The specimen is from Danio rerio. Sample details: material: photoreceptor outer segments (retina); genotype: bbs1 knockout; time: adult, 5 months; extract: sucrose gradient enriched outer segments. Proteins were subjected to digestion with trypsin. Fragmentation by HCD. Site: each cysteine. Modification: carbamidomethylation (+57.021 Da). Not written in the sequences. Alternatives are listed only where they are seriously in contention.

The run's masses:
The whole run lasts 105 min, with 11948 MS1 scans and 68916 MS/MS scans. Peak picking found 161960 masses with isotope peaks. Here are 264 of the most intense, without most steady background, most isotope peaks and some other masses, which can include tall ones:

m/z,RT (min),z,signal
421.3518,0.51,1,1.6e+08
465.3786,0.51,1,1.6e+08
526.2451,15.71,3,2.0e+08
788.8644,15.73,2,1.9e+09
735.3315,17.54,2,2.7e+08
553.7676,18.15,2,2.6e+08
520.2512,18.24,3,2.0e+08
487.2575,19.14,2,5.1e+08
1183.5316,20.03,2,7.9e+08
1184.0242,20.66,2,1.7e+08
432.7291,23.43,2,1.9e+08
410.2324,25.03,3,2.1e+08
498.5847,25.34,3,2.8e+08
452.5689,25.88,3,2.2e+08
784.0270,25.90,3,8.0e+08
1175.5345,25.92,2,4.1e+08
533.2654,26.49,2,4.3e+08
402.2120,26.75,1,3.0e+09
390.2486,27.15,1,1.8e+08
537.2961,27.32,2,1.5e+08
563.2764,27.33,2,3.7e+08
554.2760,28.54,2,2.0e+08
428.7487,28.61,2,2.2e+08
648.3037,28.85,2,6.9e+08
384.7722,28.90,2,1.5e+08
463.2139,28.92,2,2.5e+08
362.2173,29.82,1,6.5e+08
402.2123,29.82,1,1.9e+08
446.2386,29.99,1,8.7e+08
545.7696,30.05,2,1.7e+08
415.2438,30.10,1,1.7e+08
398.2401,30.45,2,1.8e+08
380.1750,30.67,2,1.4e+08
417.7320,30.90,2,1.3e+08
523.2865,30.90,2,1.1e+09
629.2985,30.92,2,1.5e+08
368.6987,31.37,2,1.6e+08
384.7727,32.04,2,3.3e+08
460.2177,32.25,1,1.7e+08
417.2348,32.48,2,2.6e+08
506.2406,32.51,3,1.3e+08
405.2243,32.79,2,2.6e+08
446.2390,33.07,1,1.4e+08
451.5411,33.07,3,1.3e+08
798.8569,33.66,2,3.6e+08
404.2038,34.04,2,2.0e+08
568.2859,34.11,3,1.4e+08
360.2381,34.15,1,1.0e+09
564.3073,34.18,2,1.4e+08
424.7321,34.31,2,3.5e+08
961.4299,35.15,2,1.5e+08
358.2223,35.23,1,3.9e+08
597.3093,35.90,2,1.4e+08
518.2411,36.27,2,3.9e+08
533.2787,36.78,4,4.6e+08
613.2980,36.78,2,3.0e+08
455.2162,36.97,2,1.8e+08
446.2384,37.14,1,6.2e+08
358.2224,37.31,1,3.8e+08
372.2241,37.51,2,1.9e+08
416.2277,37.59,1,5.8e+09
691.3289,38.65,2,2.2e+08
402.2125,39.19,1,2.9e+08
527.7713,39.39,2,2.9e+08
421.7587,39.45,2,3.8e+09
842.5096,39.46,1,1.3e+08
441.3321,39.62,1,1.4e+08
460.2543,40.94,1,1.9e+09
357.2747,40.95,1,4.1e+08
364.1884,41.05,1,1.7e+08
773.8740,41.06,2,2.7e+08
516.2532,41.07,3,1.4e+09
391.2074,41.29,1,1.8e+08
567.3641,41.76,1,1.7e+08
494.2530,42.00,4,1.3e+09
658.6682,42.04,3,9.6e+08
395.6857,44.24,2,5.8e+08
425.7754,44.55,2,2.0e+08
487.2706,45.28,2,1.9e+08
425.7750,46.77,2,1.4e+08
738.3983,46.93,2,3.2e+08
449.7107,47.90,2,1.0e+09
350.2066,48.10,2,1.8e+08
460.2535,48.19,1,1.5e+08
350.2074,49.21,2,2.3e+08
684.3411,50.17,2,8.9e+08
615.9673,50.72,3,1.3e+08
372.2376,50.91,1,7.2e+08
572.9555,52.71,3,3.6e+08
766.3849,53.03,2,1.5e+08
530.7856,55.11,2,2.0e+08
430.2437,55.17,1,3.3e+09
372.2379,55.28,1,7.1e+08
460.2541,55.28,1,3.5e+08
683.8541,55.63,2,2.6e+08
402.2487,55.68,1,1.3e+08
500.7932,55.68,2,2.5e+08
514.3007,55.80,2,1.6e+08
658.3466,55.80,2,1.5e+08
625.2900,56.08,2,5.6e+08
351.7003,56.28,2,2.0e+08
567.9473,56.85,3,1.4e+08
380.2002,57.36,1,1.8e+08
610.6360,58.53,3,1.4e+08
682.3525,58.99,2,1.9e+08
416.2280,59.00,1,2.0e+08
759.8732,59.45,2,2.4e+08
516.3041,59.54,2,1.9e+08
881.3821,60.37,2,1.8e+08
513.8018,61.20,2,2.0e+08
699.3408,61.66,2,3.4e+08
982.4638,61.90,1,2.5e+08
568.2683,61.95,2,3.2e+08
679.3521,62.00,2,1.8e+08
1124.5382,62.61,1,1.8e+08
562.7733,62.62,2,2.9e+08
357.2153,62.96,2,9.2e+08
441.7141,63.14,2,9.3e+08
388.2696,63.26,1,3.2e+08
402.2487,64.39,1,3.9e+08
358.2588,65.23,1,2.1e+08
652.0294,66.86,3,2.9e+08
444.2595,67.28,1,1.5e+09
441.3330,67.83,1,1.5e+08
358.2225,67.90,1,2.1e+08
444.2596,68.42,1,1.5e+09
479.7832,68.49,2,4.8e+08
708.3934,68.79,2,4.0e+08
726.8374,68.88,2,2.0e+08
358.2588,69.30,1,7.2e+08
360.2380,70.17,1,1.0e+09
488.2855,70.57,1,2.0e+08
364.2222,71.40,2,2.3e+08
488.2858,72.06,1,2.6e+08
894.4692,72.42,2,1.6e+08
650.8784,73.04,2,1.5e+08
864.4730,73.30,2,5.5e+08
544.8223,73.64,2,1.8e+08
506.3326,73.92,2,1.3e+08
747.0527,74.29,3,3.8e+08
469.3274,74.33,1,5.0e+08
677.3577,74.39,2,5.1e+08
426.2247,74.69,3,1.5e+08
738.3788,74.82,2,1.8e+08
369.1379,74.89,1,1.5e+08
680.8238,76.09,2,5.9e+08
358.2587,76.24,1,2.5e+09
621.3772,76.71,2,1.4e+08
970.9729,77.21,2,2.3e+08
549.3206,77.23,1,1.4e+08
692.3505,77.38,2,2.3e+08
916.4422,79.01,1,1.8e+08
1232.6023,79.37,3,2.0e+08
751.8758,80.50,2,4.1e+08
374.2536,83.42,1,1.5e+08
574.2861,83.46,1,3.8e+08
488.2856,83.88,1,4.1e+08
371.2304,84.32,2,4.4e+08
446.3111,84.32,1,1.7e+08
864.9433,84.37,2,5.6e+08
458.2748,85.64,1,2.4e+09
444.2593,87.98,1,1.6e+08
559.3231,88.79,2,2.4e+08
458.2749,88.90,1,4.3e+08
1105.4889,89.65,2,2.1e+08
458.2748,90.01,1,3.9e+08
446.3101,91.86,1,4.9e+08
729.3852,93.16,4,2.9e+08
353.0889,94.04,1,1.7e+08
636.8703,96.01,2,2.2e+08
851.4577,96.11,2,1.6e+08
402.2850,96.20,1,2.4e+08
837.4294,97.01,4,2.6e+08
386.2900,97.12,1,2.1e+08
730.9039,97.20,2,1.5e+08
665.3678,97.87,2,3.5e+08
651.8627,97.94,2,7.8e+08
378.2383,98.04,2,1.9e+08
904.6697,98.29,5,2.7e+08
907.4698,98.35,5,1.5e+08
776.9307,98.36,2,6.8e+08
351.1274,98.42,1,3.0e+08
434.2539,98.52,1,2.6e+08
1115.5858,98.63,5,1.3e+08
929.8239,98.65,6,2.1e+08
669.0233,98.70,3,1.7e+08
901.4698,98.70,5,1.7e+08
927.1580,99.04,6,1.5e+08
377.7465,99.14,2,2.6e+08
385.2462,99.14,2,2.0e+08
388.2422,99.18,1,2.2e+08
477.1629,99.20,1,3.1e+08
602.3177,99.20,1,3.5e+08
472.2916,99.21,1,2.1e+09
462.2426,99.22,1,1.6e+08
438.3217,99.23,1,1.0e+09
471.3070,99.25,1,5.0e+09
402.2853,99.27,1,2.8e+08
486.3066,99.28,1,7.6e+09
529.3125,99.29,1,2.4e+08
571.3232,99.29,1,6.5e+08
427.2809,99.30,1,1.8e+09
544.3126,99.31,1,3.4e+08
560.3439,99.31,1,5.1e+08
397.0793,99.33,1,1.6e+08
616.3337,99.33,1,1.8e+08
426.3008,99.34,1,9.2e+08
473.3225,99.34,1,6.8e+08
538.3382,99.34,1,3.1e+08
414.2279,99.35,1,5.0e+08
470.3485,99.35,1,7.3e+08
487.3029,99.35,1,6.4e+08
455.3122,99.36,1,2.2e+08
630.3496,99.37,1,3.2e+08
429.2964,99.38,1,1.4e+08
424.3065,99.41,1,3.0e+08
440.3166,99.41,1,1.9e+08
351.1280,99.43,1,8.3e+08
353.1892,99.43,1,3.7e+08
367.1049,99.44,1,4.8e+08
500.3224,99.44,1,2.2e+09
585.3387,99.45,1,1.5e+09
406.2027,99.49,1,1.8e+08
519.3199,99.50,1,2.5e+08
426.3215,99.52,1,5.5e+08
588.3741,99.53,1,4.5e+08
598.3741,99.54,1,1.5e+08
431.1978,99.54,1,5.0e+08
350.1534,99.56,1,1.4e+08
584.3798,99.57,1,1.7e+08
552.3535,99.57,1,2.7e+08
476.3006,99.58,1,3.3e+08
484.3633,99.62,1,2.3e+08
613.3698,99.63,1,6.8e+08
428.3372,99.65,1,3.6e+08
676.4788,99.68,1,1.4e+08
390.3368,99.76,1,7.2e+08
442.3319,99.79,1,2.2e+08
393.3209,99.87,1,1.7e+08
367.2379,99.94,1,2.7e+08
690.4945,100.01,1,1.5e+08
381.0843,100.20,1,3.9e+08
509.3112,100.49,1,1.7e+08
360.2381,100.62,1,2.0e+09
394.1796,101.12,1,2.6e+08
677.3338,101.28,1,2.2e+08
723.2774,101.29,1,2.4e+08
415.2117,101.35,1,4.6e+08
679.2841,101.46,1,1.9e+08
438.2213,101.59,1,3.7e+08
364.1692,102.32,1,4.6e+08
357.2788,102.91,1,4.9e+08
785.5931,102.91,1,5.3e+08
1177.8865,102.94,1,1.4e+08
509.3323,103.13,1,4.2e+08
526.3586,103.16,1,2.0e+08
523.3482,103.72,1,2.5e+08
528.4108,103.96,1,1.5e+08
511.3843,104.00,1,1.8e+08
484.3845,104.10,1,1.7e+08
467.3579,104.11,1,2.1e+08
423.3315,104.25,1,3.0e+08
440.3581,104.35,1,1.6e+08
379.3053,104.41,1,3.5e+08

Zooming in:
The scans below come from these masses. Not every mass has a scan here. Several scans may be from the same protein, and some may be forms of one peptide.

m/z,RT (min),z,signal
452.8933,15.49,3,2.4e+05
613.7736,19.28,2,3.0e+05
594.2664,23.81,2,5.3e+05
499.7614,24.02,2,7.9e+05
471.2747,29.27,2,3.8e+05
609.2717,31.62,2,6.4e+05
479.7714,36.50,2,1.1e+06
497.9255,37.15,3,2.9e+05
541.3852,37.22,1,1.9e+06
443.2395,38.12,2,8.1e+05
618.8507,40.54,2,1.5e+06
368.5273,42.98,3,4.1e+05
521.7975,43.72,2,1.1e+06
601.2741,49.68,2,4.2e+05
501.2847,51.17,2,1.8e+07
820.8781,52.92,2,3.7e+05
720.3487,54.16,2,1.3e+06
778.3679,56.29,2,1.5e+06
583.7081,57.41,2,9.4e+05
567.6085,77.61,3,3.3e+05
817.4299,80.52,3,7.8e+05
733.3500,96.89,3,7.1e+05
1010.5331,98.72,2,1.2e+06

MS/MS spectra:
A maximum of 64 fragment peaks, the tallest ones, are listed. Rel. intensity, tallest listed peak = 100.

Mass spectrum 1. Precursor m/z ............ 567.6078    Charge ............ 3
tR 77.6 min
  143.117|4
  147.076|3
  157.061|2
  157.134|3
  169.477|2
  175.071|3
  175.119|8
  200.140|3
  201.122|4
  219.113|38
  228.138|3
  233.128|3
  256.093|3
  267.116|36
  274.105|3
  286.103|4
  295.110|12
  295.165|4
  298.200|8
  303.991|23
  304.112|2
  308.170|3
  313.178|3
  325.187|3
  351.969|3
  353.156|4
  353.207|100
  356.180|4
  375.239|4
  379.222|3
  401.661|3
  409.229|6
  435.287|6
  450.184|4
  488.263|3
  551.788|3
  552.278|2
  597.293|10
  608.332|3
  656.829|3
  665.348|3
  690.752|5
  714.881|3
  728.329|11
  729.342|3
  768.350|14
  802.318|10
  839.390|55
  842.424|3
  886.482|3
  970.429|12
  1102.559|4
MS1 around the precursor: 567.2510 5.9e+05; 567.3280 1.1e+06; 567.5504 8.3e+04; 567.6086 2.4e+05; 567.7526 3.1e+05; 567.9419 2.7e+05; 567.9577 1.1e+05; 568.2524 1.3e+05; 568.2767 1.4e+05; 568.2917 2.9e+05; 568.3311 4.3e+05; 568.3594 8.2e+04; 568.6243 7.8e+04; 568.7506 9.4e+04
What it could be:
- SSEAGIESVIMGMPHR: leaning
From: 2-oxoglutarate dehydrogenase-like, mitochondrial (ogdhl, E7FGK9), if the peptide is right
What each peak is:
175.119	y1
409.229	y3
597.293	y5
728.329	y6
175.071	b2
304.112	b3
157.061	b2-H2O
286.103	b3-H2O
147.076	a2

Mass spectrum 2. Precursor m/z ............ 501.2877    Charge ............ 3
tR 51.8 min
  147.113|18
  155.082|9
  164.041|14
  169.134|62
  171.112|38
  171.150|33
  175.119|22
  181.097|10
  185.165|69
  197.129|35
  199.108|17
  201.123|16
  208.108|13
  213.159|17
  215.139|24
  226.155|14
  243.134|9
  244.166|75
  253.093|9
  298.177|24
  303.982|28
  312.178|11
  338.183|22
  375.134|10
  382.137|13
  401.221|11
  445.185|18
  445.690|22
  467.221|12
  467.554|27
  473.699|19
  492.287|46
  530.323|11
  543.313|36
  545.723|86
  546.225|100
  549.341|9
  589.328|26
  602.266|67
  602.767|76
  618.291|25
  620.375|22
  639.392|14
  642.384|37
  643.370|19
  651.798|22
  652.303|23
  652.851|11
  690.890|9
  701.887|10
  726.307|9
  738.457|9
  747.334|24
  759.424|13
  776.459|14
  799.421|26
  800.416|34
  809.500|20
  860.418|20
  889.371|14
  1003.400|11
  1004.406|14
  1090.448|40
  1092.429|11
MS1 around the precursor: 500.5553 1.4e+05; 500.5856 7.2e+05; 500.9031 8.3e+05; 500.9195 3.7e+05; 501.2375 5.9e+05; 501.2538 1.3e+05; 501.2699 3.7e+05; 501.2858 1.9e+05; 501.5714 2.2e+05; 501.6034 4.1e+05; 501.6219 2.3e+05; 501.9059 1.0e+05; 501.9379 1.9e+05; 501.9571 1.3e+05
What it could be:
- VVEDHLAVHTLIR: fairly confident
From: 2-oxoglutarate dehydrogenase-like, mitochondrial (ogdhl, E7FGK9)
What each peak is:
175.119	y1
639.392	y5
738.457	y6
809.500	y7
530.323	y9++
701.887	y12++
338.183	b6-H2O++
171.150	a2

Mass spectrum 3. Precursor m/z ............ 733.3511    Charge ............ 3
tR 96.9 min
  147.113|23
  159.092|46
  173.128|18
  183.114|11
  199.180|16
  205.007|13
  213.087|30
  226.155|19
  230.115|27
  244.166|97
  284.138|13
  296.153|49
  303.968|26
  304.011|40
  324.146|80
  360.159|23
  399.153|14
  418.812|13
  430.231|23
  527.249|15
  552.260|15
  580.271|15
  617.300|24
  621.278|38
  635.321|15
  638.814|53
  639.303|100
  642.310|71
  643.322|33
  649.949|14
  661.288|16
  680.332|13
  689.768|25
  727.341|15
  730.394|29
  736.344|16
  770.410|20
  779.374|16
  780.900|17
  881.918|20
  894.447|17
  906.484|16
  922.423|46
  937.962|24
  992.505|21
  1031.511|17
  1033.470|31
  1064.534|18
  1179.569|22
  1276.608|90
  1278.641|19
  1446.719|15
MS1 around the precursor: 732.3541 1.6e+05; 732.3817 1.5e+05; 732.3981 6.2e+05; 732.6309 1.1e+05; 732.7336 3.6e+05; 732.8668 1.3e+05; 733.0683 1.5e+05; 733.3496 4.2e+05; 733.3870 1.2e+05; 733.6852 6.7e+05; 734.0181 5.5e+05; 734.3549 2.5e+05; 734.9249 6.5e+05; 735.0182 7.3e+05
What it could be:
- HWLDSPWPDFFKPDGEPK: confident
From: 2-oxoglutarate dehydrogenase-like, mitochondrial (ogdhl, E7FGK9)
What each peak is:
147.113	y1
244.166	y2
430.231	y4
642.310	y6
770.410	y7
1064.534	y9
1179.569	y10
1276.608	y11
638.814	y11++
937.962	y16++
324.146	b2
552.260	b4
736.344	b6
922.423	b7
226.155	y2-H2O
527.249	y5-H2O
621.278	b5-H2O
296.153	a2
727.341	p-H2O+++
213.087	int PD
284.138	int PW
360.159	int PDF
399.153	int PDGE
635.321	int PDFFK
159.092	imm W

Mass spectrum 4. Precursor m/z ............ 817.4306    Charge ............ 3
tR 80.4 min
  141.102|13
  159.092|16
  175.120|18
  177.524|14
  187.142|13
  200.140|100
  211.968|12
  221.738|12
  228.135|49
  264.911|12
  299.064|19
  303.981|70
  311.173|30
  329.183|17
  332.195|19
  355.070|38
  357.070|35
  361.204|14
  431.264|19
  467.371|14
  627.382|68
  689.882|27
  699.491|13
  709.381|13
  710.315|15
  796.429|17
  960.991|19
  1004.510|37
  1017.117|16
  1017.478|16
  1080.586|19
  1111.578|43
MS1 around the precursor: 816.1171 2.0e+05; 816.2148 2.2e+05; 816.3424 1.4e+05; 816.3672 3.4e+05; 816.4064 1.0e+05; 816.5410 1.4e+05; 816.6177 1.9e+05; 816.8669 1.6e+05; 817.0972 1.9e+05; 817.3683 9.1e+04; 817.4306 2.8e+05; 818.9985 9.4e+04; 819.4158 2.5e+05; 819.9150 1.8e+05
What it could be:
- NITLSLM(+15.99)ANPSHLEAVDPVVQGK via the M+1 peak: fairly confident
From: 2-oxoglutarate dehydrogenase-like, mitochondrial (ogdhl, E7FGK9)
What each peak is:
332.195	y3
431.264	y4
627.382	y6
689.882	y13++
960.991	y18++
1004.510	y19++
1111.578	y21++
228.135	b2
329.183	b3
311.173	b3-H2O
200.140	a2

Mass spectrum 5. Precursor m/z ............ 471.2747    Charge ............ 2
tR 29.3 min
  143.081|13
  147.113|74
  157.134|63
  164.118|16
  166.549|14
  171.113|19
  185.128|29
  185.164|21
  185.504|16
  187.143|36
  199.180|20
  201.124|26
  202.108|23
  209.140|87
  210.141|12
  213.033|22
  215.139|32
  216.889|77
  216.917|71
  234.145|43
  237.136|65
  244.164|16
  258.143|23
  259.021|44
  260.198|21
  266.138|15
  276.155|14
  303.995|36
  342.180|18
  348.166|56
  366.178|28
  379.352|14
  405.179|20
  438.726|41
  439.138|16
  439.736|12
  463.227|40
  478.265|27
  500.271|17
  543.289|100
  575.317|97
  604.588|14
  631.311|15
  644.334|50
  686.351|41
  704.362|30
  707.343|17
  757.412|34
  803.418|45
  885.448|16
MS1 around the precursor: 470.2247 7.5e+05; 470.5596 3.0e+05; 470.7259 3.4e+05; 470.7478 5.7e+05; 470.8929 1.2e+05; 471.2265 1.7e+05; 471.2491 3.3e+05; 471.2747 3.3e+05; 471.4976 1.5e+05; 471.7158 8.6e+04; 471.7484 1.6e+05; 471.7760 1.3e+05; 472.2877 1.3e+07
What it could be:
- LAIERDPK: tentative
From: Neurexin-2-beta isoform X1 (nrxn2b, A0AC58FZ44), if the peptide is right
What each peak is:
147.113	y1
244.164	y2
644.334	y5
757.412	y6
185.128	b2
157.134	a2

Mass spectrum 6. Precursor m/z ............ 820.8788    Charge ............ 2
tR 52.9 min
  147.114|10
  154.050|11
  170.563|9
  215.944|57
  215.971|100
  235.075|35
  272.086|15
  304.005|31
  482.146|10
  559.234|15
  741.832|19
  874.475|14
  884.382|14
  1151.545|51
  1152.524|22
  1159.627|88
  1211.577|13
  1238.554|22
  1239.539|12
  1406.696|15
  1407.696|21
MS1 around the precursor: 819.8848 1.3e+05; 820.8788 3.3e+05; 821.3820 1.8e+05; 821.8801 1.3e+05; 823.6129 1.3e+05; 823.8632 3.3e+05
What it could be:
- SM(+15.99)SCPSTGLSEEVLK: fairly confident
From: 2-oxoglutarate dehydrogenase-like, mitochondrial (ogdhl, E7FGK9)
What each peak is:
147.114	y1
874.475	y8
1159.627	y11
1406.696	y13
235.075	b2
482.146	b4
1407.696	y13 M+1

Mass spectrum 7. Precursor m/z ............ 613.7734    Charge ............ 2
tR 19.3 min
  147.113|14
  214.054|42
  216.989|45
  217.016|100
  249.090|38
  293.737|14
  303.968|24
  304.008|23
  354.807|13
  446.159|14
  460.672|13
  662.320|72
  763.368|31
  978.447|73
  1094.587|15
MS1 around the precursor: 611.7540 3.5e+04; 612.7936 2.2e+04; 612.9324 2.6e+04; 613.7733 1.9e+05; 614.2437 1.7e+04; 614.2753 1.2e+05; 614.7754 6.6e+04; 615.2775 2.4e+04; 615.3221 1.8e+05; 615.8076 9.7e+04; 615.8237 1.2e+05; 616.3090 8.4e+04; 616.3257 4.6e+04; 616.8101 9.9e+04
What it could be:
- TM(+15.99)SQTPAMSEK: fairly confident
From: 2-oxoglutarate dehydrogenase-like, mitochondrial (ogdhl, E7FGK9)
What each peak is:
147.113	y1
662.320	y6
763.368	y7
249.090	b2

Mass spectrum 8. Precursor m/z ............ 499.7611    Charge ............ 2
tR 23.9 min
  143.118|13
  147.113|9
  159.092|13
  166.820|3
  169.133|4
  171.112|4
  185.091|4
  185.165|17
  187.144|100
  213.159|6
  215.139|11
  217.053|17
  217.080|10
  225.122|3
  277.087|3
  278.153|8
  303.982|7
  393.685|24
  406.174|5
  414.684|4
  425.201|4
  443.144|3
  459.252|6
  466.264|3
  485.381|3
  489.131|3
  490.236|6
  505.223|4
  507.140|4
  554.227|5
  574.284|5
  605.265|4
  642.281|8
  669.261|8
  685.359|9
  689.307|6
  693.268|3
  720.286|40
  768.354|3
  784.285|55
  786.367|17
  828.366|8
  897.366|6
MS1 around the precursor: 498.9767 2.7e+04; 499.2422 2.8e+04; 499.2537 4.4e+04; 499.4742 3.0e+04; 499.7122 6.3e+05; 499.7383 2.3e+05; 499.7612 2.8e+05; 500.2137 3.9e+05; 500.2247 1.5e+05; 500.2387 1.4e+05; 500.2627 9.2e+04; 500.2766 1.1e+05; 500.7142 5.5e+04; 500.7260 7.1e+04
What it could be:
- VIPDDGPASK: confident
From: 2-oxoglutarate dehydrogenase-like, mitochondrial (ogdhl, E7FGK9)
What each peak is:
147.113	y1
459.252	y5
574.284	y6
689.307	y7
786.367	y8
393.685	y8++
213.159	b2
768.354	y8-H2O
185.165	a2
Likely also present: TLDDM(+15.99)EMK [z=2] - b2 215.139, y2 278.153, y4 554.227, y5 669.261, y6 784.285, y7 897.366

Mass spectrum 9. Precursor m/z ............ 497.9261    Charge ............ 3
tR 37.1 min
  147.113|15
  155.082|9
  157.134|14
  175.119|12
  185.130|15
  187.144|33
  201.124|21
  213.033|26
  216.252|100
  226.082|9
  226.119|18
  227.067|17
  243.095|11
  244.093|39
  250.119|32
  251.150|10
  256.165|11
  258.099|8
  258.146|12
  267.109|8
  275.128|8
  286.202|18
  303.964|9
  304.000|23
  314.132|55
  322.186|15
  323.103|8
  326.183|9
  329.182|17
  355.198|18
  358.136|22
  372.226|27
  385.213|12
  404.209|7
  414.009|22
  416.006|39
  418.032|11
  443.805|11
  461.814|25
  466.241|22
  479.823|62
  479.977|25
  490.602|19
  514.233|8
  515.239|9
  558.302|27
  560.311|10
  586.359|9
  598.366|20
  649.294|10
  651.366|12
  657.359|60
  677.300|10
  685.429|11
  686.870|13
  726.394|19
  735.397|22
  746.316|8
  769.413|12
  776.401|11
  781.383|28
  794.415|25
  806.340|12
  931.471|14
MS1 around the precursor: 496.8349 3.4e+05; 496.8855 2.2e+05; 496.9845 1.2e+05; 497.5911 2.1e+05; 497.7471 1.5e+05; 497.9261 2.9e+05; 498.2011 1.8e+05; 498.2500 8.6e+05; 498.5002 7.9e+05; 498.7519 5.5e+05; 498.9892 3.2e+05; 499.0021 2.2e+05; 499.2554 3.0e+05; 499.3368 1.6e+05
What it could be:
- NRENYEVTLPQK via the M+1 peak: fairly confident
From: OCIA domain-containing protein 1 (ociad1, Q6NYD7)
What each peak is:
147.113	y1
372.226	y3
586.359	y5
685.429	y6
514.233	b4
677.300	b5
806.340	b6
258.146	y2-NH3
355.198	y3-NH3
515.239	b4 M+1

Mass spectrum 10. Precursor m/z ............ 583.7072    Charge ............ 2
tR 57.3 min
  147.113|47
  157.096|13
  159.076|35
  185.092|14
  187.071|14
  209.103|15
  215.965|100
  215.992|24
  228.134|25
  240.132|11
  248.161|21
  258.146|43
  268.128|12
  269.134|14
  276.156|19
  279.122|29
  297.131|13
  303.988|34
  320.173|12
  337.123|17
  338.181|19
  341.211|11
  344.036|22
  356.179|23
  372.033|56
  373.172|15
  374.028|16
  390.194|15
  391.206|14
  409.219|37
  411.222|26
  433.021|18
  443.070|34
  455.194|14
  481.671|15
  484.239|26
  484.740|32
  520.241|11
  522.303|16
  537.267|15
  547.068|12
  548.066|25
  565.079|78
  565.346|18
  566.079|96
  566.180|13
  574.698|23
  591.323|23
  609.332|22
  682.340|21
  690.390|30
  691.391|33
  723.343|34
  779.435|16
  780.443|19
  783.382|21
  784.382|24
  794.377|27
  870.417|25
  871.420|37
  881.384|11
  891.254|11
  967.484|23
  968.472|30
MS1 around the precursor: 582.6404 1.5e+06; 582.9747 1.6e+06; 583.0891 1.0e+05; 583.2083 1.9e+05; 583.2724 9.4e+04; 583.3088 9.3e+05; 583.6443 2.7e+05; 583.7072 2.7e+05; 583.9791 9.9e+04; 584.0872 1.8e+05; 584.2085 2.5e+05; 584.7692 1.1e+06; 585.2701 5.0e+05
What it could be: unidentified
Part of the spectrum fits: SIHALSVAPSTVGDYTK [z=3] - y1 147.113, y2 248.161, b3 338.181, b4 409.219, y3 411.222, b5 522.303, b6 609.332, y6 682.340, y8 870.417

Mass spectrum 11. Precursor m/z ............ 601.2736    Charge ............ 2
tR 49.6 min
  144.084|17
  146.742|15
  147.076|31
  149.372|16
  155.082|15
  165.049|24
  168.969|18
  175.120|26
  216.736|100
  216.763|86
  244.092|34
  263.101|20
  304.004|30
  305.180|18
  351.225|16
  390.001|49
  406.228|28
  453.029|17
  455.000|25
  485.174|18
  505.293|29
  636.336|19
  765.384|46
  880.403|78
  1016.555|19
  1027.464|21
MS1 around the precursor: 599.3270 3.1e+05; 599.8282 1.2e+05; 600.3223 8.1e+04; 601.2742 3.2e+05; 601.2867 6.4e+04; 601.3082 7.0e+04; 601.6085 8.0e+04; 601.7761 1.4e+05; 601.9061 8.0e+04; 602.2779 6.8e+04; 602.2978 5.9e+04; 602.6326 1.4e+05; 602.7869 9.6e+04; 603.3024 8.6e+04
What it could be:
- SSFDEMVTGTK: confident
From: 2-oxoglutarate dehydrogenase-like, mitochondrial (ogdhl, E7FGK9)
What each peak is:
305.180	y3
406.228	y4
505.293	y5
636.336	y6
765.384	y7
880.403	y8
1027.464	y9
147.076	a2

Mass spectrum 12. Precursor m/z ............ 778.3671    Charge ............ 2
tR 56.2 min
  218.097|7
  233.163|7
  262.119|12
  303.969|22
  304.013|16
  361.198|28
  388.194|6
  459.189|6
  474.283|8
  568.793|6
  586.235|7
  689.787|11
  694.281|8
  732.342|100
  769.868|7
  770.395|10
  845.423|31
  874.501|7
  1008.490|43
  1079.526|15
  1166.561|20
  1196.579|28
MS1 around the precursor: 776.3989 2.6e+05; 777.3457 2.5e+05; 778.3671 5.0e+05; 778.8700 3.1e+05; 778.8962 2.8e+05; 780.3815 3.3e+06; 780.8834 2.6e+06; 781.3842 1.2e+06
What it could be:
- GAFNSAYIPTEEEK: fairly confident
From: OCIA domain-containing protein 1 (ociad1, Q6NYD7)
What each peak is:
732.342	y6
845.423	y7
1008.490	y8
1079.526	y9
1166.561	y10
694.281	b7-NH3
262.119	int FN
586.235	int PTEEE

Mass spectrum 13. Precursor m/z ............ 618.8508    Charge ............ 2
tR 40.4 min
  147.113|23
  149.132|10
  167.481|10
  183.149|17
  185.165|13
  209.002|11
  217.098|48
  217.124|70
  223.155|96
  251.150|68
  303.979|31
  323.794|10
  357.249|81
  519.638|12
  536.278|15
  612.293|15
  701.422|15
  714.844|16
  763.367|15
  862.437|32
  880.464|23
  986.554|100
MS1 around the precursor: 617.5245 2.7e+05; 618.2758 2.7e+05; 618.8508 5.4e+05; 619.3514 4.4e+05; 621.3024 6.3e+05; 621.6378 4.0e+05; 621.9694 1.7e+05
What it could be:
- HIGEVASSVPLK: fairly confident
From: 2-oxoglutarate dehydrogenase-like, mitochondrial (ogdhl, E7FGK9)
What each peak is:
147.113	y1
357.249	y3
701.422	y7
986.554	y10
251.150	b2
536.278	b5
880.464	b9
763.367	b8-H2O
862.437	b9-H2O
223.155	a2

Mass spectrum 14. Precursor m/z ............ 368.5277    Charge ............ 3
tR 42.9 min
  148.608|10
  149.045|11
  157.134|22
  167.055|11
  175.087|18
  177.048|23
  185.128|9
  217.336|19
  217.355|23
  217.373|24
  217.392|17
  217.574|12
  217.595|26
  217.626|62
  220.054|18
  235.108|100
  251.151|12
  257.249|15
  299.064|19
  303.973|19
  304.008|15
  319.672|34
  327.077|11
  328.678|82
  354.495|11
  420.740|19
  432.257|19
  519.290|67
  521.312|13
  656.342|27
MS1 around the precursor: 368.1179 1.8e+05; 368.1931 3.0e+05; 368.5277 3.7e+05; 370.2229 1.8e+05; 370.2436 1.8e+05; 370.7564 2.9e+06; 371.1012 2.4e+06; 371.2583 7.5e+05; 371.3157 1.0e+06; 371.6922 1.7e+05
What it could be:
- DFAIHSGLSR via the M+1 peak: fairly confident
From: 2-oxoglutarate dehydrogenase-like, mitochondrial (ogdhl, E7FGK9)
What each peak is:
432.257	y4
519.290	y5
656.342	y6
328.678	y6++
420.740	y8++
319.672	y6-H2O++
235.108	a2
157.134	int AI-CO
185.128	int AI
251.151	int IH

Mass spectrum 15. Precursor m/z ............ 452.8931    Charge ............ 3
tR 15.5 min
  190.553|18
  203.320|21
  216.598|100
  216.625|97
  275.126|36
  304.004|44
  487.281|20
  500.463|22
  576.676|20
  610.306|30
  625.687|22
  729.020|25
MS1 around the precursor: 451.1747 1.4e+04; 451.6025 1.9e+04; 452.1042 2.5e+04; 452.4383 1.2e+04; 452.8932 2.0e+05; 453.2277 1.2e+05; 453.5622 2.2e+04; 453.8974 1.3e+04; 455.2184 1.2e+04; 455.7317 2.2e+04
What it could be:
- HHVLHDQEVDK: leaning
From: 2-oxoglutarate dehydrogenase-like, mitochondrial (ogdhl, E7FGK9), if the peptide is right
What each peak is:
610.306	y10++
275.126	b2
487.281	b4

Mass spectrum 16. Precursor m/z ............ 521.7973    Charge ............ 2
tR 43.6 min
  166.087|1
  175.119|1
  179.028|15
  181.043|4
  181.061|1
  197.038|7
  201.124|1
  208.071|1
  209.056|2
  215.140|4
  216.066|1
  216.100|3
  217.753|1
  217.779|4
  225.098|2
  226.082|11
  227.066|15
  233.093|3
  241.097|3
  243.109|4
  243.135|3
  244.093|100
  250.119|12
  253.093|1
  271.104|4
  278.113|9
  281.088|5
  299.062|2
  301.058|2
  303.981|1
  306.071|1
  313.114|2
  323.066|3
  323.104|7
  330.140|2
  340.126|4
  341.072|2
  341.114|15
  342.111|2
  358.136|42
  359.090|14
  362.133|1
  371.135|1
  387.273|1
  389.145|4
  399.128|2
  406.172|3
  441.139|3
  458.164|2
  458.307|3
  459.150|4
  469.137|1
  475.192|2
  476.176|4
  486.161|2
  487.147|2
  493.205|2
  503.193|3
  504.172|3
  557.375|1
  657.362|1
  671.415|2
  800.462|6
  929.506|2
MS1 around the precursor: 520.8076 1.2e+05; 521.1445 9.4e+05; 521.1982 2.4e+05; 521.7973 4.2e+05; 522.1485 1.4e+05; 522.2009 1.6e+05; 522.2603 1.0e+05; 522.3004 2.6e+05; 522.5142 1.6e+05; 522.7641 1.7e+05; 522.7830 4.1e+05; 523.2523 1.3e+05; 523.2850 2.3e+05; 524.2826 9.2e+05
What it could be:
- LEENVAIVR: fairly confident
From: 2-oxoglutarate dehydrogenase-like, mitochondrial (ogdhl, E7FGK9)
What each peak is:
175.119	y1
387.273	y3
458.307	y4
557.375	y5
671.415	y6
800.462	y7
929.506	y8
243.135	b2
215.140	a2

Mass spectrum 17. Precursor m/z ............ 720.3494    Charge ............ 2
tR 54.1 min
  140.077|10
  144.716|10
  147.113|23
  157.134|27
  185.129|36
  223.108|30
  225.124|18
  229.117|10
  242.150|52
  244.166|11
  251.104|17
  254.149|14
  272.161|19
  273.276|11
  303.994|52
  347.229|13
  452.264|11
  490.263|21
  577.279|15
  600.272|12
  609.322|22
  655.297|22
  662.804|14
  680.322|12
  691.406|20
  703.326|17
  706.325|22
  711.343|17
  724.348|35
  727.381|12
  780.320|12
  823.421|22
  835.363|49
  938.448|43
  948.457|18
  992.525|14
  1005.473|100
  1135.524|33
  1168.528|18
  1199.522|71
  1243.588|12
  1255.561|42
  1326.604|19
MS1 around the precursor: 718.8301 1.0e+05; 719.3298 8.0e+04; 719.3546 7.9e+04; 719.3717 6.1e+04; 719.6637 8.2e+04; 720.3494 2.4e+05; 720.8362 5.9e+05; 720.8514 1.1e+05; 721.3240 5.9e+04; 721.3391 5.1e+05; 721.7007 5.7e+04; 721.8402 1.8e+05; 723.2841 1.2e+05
What it could be:
- LASYGLEESDLDK: confident
From: 2-oxoglutarate dehydrogenase-like, mitochondrial (ogdhl, E7FGK9)
What each peak is:
147.113	y1
577.279	y5
706.325	y6
835.363	y7
948.457	y8
1005.473	y9
1168.528	y10
1255.561	y11
1326.604	y12
185.129	b2
272.161	b3
655.297	y12-NH3++
254.149	b3-H2O
157.134	a2
244.166	a3
711.343	p-H2O++
223.108	int SY-CO
229.117	int DL
251.104	int SY
Likely also present: LQNM(+15.99)DVDFDSIK [z=2] - b2 242.150, y3 347.229, y5 609.322, y6 724.348, y7 823.421, y8 938.448, y10 1199.522

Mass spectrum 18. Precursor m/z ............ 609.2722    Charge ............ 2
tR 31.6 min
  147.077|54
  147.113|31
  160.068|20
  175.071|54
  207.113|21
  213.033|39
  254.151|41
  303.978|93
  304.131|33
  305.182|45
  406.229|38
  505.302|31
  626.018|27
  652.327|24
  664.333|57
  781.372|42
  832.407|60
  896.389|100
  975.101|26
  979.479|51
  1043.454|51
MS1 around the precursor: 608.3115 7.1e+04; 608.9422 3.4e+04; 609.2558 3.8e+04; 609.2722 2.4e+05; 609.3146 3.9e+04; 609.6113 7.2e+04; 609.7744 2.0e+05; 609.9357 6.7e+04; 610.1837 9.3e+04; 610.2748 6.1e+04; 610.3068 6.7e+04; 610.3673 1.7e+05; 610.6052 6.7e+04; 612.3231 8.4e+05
Against scan 11, this peptide measures about 16.00 Da heavier. The peaks in common include that scan's y3, y4 and y5. Shifted by that mass: that scan's y6 to 652.327, y7 to 781.372, y8 to 896.389, y9 to 1043.454.
What it could be:
- SSFDEM(+15.99)VTGTK: confident
From: 2-oxoglutarate dehydrogenase-like, mitochondrial (ogdhl, E7FGK9)
What each peak is:
147.113	y1
305.182	y3
406.229	y4
505.302	y5
652.327	y6
781.372	y7
896.389	y8
1043.454	y9
175.071	b2
832.407	y8-CH4SO
304.131	b3-H2O
147.077	a2

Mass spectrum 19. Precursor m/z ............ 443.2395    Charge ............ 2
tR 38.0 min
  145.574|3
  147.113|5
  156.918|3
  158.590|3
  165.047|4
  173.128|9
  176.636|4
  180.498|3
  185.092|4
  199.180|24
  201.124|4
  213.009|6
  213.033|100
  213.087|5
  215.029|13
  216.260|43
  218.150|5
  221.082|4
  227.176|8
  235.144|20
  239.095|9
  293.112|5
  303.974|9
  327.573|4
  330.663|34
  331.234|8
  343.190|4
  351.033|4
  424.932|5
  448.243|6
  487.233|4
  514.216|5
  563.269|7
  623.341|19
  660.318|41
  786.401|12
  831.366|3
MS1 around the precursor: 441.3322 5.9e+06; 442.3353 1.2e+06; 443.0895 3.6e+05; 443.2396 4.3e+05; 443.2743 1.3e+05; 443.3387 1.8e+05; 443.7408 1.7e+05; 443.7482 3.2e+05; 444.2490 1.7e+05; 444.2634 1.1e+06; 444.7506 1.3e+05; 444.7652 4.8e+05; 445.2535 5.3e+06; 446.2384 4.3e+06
What it could be:
- VYYELAK: confident
From: 2-oxoglutarate dehydrogenase-like, mitochondrial (ogdhl, E7FGK9)
What each peak is:
147.113	y1
218.150	y2
331.234	y3
623.341	y5
786.401	y6
201.124	y2-NH3
235.144	a2

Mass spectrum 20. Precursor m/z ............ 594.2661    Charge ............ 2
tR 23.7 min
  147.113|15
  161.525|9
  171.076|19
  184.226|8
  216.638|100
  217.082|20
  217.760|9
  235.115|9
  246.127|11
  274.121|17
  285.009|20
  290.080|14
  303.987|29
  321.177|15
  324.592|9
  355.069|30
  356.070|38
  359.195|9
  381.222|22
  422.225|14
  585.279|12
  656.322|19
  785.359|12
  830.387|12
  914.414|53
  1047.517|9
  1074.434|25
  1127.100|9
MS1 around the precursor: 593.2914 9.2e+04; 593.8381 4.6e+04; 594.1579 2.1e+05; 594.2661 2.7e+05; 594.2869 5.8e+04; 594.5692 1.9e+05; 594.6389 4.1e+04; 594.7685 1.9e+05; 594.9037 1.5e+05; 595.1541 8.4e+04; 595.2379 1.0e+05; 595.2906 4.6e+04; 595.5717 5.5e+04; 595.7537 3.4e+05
What it could be:
- ICEEAYTSSK: confident
From: 2-oxoglutarate dehydrogenase-like, mitochondrial (ogdhl, E7FGK9)
What each peak is:
147.113	y1
321.177	y3
422.225	y4
585.279	y5
656.322	y6
785.359	y7
914.414	y8
1074.434	y9
274.121	b2
246.127	a2

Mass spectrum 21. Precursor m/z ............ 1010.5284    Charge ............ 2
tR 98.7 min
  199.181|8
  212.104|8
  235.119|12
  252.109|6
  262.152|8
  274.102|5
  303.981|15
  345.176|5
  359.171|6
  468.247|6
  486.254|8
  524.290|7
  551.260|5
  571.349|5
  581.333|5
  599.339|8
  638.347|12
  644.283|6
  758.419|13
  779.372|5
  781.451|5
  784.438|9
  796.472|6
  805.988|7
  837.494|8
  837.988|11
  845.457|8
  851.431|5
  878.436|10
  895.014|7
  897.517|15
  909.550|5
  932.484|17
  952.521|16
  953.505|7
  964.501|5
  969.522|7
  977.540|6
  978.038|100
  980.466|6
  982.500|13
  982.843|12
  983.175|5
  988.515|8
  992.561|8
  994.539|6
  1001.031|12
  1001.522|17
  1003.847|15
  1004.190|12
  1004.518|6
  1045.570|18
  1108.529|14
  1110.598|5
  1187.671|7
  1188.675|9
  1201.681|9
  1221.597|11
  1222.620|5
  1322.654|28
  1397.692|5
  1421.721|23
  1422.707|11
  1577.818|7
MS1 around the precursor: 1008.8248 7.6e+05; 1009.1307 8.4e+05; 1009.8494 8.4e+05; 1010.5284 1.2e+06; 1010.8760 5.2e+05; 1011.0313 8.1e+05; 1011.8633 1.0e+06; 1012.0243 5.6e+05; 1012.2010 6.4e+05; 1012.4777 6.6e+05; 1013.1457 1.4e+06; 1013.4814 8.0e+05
What it could be:
- LISEGVVTLQEFEEEVAK: fairly confident
From: 2-oxoglutarate dehydrogenase-like, mitochondrial (ogdhl, E7FGK9)
What each peak is:
851.431	y7
980.466	y8
1108.529	y9
1221.597	y10
1322.654	y11
1421.721	y12
1577.818	y14
599.339	b6
581.333	b6-H2O
781.451	b8-H2O
199.181	a2
571.349	a6
1001.522	p-H2O++

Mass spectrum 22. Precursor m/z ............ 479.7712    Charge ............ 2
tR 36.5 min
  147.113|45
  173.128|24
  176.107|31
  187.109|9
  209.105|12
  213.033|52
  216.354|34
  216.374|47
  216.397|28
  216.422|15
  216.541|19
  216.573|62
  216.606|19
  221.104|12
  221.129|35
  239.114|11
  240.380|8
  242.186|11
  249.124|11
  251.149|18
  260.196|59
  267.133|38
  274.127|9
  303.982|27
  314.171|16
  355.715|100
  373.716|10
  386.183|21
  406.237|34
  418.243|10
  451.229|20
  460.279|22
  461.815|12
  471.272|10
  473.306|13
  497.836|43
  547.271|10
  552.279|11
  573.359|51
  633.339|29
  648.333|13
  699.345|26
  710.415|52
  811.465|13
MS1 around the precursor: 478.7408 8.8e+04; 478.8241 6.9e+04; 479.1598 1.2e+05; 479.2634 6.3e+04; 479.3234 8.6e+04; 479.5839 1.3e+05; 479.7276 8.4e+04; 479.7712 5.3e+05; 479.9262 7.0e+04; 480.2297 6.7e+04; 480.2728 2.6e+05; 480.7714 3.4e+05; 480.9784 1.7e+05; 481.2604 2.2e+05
What it could be:
- FTHLAELK: confident
From: 2-oxoglutarate dehydrogenase-like, mitochondrial (ogdhl, E7FGK9)
What each peak is:
147.113	y1
260.196	y2
460.279	y4
573.359	y5
710.415	y6
355.715	y6++
811.465	y7
406.237	y7++
249.124	b2
386.183	b3
699.345	b6
242.186	y2-H2O
221.129	a2
221.104	int TH-H2O
239.114	int TH
251.149	int HL
314.171	int LAE
451.229	int HLAE

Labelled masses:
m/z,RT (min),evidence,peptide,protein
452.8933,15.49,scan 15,HHVLHDQEVDK (uncertain),"ogdhl, if the peptide is right"
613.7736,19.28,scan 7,TM(+15.99)SQTPAMSEK,ogdhl
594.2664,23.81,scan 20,ICEEAYTSSK,ogdhl
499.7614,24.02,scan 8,VIPDDGPASK,ogdhl
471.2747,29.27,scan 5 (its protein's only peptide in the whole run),LAIERDPK (only a guess),"nrxn2b, if the peptide is right (rests on one peptide)"
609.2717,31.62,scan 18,SSFDEM(+15.99)VTGTK,ogdhl
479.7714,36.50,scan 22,FTHLAELK,ogdhl
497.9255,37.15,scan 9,NRENYEVTLPQK via the M+1 peak,ociad1
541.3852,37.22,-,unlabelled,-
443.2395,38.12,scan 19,VYYELAK,ogdhl
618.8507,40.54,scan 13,HIGEVASSVPLK,ogdhl
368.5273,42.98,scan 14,DFAIHSGLSR via the M+1 peak,ogdhl
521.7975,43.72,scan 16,LEENVAIVR,ogdhl
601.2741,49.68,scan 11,SSFDEMVTGTK,ogdhl
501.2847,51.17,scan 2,VVEDHLAVHTLIR,ogdhl
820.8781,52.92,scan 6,SM(+15.99)SCPSTGLSEEVLK,ogdhl
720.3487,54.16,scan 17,LASYGLEESDLDK,ogdhl
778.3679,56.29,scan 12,GAFNSAYIPTEEEK,ociad1
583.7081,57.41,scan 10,unlabelled,-
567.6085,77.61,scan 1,SSEAGIESVIMGMPHR (uncertain),"ogdhl, if the peptide is right"
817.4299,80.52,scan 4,NITLSLM(+15.99)ANPSHLEAVDPVVQGK via the M+1 peak,ogdhl
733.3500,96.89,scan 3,HWLDSPWPDFFKPDGEPK,ogdhl
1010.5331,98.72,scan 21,LISEGVVTLQEFEEEVAK,ogdhl

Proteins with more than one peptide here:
- Scans 2, 3, 4, 6, 7, 8, 11, 13, 14, 16, 17, 18, 19, 20, 21 and 22: 15 peptides of 2-oxoglutarate dehydrogenase-like, mitochondrial (ogdhl, E7FGK9). These scans cover residues 98-121, 158-170, 351-373, 530-547, 551-560, 569-623, 855-865, 869-878, 893-899, 906-914 and 984-991 of its 1008 residues. Scans 1 and 15 may belong here too.
- Scans 9 and 12: 2 peptides of OCIA domain-containing protein 1 (ociad1, Q6NYD7). These scans cover residues 21-34 and 226-237 of its 266 residues.